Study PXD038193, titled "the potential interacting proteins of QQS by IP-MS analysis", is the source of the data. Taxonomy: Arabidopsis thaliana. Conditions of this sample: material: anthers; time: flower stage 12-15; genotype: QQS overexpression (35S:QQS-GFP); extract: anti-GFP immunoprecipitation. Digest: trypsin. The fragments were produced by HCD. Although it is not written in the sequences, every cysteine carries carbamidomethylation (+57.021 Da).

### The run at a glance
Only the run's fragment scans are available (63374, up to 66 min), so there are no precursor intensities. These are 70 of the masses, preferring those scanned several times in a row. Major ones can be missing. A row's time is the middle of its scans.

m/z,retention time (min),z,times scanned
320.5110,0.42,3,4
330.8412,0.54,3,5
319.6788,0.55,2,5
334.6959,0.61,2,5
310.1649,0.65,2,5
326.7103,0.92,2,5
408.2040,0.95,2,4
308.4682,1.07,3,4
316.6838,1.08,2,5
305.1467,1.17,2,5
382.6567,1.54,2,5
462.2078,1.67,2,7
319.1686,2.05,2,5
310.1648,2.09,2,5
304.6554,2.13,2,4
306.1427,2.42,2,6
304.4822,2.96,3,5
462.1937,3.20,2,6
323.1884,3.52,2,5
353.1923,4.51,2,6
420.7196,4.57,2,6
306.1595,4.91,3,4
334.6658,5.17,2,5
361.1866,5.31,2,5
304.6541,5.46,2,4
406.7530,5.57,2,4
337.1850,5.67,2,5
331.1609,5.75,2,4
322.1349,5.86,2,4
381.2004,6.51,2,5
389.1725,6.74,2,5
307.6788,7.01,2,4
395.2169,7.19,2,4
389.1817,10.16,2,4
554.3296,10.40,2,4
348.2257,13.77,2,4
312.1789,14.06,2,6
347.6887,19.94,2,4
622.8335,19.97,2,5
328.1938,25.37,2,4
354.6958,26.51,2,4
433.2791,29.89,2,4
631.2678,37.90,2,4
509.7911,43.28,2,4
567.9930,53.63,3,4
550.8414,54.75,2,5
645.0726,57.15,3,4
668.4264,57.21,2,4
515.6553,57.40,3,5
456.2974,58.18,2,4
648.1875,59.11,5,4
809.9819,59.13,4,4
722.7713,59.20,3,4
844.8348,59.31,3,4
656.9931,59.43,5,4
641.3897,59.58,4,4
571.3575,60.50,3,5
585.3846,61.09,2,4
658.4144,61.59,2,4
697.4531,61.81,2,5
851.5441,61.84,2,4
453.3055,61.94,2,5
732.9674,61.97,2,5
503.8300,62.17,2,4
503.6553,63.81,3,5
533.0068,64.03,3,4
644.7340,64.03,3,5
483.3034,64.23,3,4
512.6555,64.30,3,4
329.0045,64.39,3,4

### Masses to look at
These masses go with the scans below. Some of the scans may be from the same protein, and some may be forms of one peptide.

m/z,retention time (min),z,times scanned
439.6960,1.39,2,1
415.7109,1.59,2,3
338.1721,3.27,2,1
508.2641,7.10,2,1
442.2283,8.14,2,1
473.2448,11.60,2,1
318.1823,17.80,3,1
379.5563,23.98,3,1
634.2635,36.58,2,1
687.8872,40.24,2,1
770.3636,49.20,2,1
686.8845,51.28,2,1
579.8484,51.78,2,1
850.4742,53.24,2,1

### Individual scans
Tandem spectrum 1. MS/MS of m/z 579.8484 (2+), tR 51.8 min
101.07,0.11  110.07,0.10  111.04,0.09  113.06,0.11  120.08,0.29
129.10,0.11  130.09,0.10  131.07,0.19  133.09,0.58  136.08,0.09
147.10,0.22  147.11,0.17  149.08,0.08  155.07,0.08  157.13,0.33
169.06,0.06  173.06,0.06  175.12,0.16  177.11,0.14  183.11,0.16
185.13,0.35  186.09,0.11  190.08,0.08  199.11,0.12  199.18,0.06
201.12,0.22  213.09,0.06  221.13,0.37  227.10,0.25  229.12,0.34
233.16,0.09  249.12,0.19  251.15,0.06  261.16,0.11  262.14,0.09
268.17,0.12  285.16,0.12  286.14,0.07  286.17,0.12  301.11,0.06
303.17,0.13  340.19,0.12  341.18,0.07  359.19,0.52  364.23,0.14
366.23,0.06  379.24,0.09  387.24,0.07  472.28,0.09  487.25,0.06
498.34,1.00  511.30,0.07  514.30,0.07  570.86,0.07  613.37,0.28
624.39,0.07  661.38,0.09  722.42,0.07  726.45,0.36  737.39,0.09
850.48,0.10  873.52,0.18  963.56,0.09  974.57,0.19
Annotation: y(1) (175.12), y(4) (498.34), y(5) (613.37), y(6) (726.45), y(7) (873.52), y(8) (974.57), b(2) (185.13), b(3) (286.17), y(9)-H2O²⁺ (514.30), b(3)-H2O (268.17), a(2) (157.13), Imm-F (120.08)
First choice: LATFLDPLLR [0.99]
Protein: Protein ILITYHIA (ILA, F4I893)

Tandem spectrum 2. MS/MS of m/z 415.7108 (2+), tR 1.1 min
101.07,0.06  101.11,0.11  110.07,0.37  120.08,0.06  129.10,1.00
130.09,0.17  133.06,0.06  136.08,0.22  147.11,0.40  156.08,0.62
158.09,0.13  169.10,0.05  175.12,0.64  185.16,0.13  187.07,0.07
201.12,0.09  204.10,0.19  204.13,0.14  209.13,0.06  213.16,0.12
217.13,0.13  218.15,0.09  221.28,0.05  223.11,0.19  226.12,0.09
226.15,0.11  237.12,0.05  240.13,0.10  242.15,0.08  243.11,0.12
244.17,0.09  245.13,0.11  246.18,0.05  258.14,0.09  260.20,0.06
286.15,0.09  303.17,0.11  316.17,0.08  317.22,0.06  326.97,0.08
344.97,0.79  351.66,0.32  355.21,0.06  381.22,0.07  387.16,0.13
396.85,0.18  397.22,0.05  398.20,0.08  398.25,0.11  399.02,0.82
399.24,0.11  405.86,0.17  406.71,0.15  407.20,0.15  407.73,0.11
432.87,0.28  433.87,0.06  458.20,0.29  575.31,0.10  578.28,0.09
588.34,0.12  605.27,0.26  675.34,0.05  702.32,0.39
Annotation: y(1) (147.11), b(2) (226.12), y(1)-H2O (129.10), y(1)-NH3 (130.09), a(1) (101.07), prec-H2O²⁺ (406.71), prec-NH3²⁺ (407.20), Imm-K (101.11), Imm-H (110.07), Imm-F (120.08)
First choice: QPFSSHK [0.40]
Protein: At5g08400/F8L15_130 (At5g08400, Q8VZD1), if the peptide is right

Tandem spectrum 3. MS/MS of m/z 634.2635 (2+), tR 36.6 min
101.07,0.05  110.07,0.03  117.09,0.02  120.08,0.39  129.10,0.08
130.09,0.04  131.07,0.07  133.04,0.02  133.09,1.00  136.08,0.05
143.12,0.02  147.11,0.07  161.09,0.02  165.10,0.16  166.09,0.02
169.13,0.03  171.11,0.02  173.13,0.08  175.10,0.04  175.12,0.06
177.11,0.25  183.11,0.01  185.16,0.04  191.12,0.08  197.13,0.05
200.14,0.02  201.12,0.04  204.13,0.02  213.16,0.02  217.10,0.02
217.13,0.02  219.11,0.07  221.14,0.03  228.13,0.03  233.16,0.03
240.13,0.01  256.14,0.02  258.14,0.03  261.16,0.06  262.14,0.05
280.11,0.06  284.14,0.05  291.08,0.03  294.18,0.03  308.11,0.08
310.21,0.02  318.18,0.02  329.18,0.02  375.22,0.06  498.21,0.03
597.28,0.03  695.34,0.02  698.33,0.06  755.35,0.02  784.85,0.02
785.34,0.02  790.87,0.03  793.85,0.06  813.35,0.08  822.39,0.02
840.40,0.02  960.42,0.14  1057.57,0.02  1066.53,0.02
Annotation: y(1) (175.12), y(3) (498.21), y(4) (597.28), y(5) (698.33), y(6) (813.35), y(7) (960.42), b(2) (308.11), a(2) (280.11), Imm-F (120.08), Imm-C(cam) (133.04), Imm-Y (136.08)
First choice: FCFDTVCYR [0.99]
Protein: Protein ILITYHIA (ILA, F4I893)

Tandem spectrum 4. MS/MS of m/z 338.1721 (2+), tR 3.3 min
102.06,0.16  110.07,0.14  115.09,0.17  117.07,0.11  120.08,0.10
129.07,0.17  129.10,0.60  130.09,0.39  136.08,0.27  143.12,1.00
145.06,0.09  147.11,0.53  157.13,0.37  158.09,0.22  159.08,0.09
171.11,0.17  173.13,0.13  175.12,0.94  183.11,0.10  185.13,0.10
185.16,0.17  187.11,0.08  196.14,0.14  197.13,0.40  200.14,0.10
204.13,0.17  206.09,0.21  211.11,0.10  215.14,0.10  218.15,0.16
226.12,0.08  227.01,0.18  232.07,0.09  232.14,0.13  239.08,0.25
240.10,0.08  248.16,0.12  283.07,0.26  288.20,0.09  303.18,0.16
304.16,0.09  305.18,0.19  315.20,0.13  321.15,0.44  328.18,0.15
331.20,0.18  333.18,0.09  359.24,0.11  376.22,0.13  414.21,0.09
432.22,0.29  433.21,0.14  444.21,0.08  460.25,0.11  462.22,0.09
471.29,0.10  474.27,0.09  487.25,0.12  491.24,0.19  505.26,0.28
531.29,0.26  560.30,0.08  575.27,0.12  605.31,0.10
Annotation: y(1) (175.12), y(2) (232.14), b(2) (171.11), b(5) (444.21), y(1)-NH3 (158.09), a(2) (143.12), a(3) (200.14), Imm-E (102.06)
First choice: IGGSEGR [0.35] / GSGDAIR [0.35]
The fragments do not clearly separate these candidates.
Protein: Protein ILITYHIA (ILA, F4I893) (or a close relative), if the peptide is right

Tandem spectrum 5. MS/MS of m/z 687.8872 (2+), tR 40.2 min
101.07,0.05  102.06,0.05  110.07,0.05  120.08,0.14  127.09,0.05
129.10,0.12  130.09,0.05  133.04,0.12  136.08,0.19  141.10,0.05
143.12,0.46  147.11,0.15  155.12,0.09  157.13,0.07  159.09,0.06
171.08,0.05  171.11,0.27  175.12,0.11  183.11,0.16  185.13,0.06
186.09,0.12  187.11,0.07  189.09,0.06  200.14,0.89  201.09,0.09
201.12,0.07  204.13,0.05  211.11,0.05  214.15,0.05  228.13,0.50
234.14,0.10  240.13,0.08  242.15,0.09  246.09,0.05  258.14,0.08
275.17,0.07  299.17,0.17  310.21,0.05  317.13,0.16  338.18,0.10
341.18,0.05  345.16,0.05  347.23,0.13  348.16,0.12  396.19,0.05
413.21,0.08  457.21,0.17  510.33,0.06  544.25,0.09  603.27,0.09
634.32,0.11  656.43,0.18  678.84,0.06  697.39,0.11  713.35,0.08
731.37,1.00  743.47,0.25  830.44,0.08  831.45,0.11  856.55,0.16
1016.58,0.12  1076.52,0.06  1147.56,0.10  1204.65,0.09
Annotation: y(1) (147.11), y(2) (234.14), y(3) (347.23), y(6) (656.43), y(7) (743.47), y(8) (856.55), y(9) (1016.58), y(11) (1204.65), b(2) (171.11), b(3) (258.14), y(1)-H2O (129.10), y(1)-NH3 (130.09), b(3)-H2O (240.13), b(4)-H2O (341.18), a(2) (143.12), int(PLV) (310.21), int(PLVLS) (510.33), Imm-C(cam) (133.04)
First choice: AVSTCLSPLVLSK [0.99]
Protein: Protein ILITYHIA (ILA, F4I893)

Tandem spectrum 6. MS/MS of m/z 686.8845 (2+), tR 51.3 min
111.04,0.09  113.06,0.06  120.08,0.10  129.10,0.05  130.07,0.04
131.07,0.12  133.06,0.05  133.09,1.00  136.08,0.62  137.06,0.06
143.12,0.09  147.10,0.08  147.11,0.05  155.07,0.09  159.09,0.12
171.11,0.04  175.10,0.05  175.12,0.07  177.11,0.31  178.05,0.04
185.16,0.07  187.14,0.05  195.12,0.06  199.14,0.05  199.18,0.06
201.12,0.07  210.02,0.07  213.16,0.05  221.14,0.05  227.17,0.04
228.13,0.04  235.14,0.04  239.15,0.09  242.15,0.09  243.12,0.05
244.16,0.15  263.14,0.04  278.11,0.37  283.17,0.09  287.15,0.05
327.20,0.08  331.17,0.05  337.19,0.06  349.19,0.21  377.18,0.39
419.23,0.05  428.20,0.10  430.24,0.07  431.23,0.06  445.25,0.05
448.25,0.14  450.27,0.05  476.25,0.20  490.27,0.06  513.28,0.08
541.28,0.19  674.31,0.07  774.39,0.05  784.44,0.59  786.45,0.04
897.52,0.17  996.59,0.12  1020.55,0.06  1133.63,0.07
Annotation: y(1) (147.11), y(2) (244.16), y(7) (784.44), y(8) (897.52), y(9) (996.59), b(3) (278.11), b(4) (377.18), b(5) (476.25), y(1)-H2O (129.10), a(4) (349.19), a(5) (448.25), int(GYVV) (419.23), int(PGLC) (428.20), int(PGLCL) (541.28), Imm-Y (136.08)
First choice: GGYVVIPGLCLPK [0.99]
Protein: Protein ILITYHIA (ILA, F4I893)

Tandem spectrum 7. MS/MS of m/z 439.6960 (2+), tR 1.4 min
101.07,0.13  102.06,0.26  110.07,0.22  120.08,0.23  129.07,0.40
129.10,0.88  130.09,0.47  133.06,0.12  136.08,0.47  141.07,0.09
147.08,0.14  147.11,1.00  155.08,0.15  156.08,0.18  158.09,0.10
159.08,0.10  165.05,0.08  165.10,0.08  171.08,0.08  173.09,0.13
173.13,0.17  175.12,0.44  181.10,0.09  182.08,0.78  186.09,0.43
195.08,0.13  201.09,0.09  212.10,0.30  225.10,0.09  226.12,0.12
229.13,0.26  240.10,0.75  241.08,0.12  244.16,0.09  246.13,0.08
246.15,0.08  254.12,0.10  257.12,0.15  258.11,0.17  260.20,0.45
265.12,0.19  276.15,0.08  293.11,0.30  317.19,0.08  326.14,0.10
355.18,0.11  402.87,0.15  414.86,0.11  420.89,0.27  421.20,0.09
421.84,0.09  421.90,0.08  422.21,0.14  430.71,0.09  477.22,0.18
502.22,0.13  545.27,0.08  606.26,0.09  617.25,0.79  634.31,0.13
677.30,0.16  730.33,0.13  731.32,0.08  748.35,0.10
Annotation: y(1) (175.12), y(2) (246.15), y(3) (317.19), y(4) (477.22), y(5) (606.26), y(6) (677.30), b(2) (201.09), y(1)-NH3 (158.09), y(2)-NH3 (229.13), y(7)-H2O (730.33), y(7)-NH3 (731.32), a(1) (102.06), a(2) (173.09)
First choice: EAAECAAR isolated at M+1 [0.99]
Protein: Protein ILITYHIA (ILA, F4I893)

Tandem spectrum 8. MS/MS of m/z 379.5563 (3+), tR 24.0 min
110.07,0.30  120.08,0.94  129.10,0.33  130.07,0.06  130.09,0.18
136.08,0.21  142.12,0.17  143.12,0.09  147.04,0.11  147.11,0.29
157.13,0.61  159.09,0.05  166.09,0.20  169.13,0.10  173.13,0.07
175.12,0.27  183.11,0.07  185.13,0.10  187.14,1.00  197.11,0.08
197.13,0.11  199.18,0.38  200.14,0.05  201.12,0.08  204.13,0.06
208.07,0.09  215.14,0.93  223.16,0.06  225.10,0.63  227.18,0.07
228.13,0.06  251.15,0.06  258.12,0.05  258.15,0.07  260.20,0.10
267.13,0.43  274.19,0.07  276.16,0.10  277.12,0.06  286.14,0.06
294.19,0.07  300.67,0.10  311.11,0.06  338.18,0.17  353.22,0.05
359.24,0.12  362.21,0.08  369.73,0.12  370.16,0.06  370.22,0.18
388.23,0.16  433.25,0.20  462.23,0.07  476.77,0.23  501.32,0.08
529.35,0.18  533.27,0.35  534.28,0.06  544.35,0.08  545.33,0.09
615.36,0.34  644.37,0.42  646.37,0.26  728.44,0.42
Annotation: y(1) (175.12), y(2) (274.19), y(3) (388.23), y(4) (501.32), y(5) (615.36), y(6) (728.44), y(7)²⁺ (433.25), y(8)²⁺ (476.77), b(2) (185.13), a(2) (157.13), int(LSH) (338.18), Imm-H (110.07)
First choice: ALSHINLNVR [0.99]
Protein: Protein ILITYHIA (ILA, F4I893)

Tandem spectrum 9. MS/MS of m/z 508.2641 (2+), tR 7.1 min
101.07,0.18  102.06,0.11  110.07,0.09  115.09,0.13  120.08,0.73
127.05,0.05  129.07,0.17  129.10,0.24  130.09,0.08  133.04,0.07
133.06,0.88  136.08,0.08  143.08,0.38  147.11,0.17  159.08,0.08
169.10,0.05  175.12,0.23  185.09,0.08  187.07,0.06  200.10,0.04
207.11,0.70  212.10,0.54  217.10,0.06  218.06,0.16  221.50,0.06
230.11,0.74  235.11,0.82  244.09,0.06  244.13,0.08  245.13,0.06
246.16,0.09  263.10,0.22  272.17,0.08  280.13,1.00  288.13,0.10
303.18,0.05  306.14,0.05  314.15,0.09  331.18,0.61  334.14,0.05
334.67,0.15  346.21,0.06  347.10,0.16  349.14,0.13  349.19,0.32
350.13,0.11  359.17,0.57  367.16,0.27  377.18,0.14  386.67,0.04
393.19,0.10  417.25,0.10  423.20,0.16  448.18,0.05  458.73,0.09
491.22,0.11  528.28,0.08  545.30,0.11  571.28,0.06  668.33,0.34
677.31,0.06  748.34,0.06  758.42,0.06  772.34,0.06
Annotation: y(1) (147.11), y(3) (346.21), y(4) (417.25), y(5) (545.30), y(7) (758.42), b(2) (129.07), y(1)-H2O (129.10), y(1)-NH3 (130.09), y(5)-NH3 (528.28), a(2) (101.07), a(3) (230.11), Imm-E (102.06)
First choice: GAENVQAAQK [0.90]
Protein: Protein ILITYHIA (ILA, F4I893)

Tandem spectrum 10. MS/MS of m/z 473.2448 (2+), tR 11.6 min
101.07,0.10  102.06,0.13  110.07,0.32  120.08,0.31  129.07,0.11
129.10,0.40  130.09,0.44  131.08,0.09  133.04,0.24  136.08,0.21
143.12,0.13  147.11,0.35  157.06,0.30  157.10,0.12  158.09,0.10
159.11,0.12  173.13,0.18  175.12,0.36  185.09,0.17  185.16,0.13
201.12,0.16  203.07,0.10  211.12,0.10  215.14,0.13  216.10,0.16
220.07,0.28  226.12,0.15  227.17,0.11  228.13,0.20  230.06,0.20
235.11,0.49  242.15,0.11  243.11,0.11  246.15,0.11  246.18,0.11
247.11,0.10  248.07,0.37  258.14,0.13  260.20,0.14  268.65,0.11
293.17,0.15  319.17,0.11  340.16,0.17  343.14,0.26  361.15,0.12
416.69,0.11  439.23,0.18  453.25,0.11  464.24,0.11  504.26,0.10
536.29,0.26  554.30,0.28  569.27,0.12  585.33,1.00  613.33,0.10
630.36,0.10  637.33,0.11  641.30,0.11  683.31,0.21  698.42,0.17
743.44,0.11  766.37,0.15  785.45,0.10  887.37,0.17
Annotation: y(1) (147.11), y(2) (246.18), y(5) (585.33), y(5)²⁺ (293.17), y(6) (698.42), y(7) (785.45), b(2) (248.07), b(3) (361.15), y(1)-H2O (129.10), y(1)-NH3 (130.09), b(2)-H2O (230.06), b(3)-H2O (343.14), a(1) (133.04), a(2) (220.07), prec-H2O²⁺ (464.24), int(PQN) (340.16), int(PQNV) (439.23), Imm-Q (101.07)
First choice: CSLPQNVK [0.99]
Protein: Protein ILITYHIA (ILA, F4I893)

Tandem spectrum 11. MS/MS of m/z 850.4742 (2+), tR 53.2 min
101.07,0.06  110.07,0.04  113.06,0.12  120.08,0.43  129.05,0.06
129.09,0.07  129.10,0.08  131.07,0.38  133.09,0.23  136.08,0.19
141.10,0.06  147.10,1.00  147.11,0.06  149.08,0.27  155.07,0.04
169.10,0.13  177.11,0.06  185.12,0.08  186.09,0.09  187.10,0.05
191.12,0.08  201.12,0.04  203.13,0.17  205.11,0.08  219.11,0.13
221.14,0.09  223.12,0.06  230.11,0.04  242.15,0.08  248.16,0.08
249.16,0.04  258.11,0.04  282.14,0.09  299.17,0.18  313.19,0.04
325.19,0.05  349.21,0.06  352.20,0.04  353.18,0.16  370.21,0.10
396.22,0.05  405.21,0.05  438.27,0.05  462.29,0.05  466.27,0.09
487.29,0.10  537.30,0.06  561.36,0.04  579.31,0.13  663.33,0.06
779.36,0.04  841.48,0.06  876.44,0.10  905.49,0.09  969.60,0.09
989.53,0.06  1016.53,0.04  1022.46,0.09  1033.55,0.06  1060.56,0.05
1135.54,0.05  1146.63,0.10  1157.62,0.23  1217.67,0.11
Annotation: y(1) (147.11), y(2) (248.16), y(3) (349.21), y(4) (462.29), y(5) (561.36), y(9) (905.49), y(10) (1033.55), y(11) (1146.63), y(12) (1217.67), b(2) (186.09), b(3) (299.17), b(4) (370.21), y(1)-H2O (129.10), y(10)-NH3 (1016.53), b(3)-NH3 (282.14), b(4)-H2O (352.20), b(4)-NH3 (353.18), b(5)-NH3 (466.27), b(6)-NH3 (537.30), a(1) (101.07), prec-H2O²⁺ (841.48), int(SAA) (230.11), int(GIA) (242.15), int(AAD) (258.11), int(ALQ) (313.19)
First choice: QGIALALQSAADVLTTK [0.90]
Protein: Protein ILITYHIA (ILA, F4I893)
Another precursor seems to contribute: LYQMQETGALLFPAINVNDSVTK [z=3] - b(3) (405.21), y(6) (663.33), y(8) (876.44), y(9) (989.53), b(9) (1022.46), y(10) (1060.56), b(10) (1135.54), y(11) (1157.62)

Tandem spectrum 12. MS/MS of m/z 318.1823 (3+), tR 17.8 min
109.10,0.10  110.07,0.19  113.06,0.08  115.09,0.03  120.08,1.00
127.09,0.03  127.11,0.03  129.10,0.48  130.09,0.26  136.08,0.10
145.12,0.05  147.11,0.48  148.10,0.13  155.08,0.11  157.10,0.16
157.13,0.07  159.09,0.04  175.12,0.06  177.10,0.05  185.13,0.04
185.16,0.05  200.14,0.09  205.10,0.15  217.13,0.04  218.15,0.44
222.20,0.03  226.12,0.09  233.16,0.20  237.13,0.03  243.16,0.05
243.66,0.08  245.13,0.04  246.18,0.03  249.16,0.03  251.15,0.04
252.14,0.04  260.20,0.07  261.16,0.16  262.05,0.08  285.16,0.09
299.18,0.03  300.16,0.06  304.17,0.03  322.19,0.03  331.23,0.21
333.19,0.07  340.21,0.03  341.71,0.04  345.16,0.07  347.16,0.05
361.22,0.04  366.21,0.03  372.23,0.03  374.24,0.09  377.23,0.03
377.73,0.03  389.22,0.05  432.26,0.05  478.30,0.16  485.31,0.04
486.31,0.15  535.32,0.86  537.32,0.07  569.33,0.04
Annotation: y(1) (147.11), y(2) (333.19), y(3) (432.26), y(4) (569.33), y(4)²⁺ (285.16), y(5)²⁺ (341.71), y(6)²⁺ (377.23), y(1)-H2O (129.10), y(1)-NH3 (130.09), b(4)-H2O (366.21), b(5)-H2O²⁺ (252.14), Imm-H (110.07), Imm-W (159.09)
First choice: QAALHVWK [0.99]
Protein: Protein ILITYHIA (ILA, F4I893)

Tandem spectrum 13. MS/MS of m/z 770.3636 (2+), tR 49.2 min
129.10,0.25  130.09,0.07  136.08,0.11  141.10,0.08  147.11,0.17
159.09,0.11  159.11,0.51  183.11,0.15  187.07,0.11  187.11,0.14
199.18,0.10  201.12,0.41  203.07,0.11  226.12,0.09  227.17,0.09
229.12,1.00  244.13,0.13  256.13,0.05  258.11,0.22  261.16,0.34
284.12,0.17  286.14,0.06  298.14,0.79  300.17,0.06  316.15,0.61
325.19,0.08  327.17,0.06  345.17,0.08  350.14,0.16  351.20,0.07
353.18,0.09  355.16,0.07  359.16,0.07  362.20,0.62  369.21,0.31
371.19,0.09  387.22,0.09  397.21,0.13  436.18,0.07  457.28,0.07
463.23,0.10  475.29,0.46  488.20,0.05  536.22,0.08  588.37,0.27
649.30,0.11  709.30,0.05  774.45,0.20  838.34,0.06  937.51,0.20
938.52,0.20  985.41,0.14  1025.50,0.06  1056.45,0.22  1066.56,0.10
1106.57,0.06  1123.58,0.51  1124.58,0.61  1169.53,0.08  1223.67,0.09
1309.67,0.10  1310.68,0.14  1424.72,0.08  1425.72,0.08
Annotation: y(1) (147.11), y(3) (436.18), y(5) (709.30), y(6) (838.34), y(7) (985.41), y(8) (1056.45), y(9) (1169.53), b(2) (187.07), b(3) (258.11), b(4) (371.19), y(1)-H2O (129.10), y(1)-NH3 (130.09), b(4)-H2O (353.18)
First choice: EGALLAFECLCEK [0.90]
Protein: Protein ILITYHIA (ILA, F4I893)

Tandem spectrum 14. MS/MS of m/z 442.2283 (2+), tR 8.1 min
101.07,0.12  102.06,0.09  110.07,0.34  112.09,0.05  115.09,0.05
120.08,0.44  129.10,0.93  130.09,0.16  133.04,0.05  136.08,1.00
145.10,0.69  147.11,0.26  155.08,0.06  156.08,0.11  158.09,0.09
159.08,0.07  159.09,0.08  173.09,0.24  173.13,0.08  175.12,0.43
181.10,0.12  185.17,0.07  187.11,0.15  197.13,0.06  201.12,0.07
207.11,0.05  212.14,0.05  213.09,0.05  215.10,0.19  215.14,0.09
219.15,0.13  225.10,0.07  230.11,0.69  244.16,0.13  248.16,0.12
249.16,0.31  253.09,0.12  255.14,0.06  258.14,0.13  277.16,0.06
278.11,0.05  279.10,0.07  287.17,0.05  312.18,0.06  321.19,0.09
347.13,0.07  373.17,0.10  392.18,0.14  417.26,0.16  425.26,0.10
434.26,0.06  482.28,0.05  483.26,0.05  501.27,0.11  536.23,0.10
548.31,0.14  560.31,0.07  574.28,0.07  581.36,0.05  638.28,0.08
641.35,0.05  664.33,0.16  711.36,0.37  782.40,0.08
Annotation: y(1) (147.11), y(2) (248.16), y(4) (434.26), y(5) (548.31), y(6) (711.36), y(7) (782.40), b(2) (173.09), y(1)-H2O (129.10), y(1)-NH3 (130.09), b(2)-H2O (155.08), a(2) (145.10), Imm-Y (136.08)
First choice: TAYNSVTK [0.99]
Protein: Protein ILITYHIA (ILA, F4I893)

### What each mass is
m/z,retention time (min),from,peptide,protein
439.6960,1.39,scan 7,EAAECAAR isolated at M+1,ILA
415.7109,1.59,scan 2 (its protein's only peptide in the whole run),QPFSSHK (only a guess),"At5g08400/F8L15_130 (Q8VZD1), if the peptide is right (rests on one peptide)"
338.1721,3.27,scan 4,IGGSEGR (only a guess),"ILA (or a close relative), if the peptide is right"
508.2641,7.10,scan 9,GAENVQAAQK,ILA
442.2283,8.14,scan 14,TAYNSVTK,ILA
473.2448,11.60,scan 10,CSLPQNVK,ILA
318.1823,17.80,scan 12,QAALHVWK,ILA
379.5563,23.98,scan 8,ALSHINLNVR,ILA
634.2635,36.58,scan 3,FCFDTVCYR,ILA
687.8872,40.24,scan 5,AVSTCLSPLVLSK,ILA
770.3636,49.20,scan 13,EGALLAFECLCEK,ILA
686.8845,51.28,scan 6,GGYVVIPGLCLPK,ILA
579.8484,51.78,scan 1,LATFLDPLLR,ILA
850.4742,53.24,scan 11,QGIALALQSAADVLTTK,ILA

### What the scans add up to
- Scans 1, 3, 5, 6, 7, 8, 9, 10, 11, 12, 13 and 14: 12 peptides of Protein ILITYHIA (ILA, F4I893). These scans cover residues 218-226, 686-693, 991-1000, 1152-1159, 1200-1209, 1257-1273, 1381-1393, 1459-1471, 1500-1507, 1930-1937, 2281-2293 and 2658-2667 of its 2696 residues. Scan 4 may belong here too.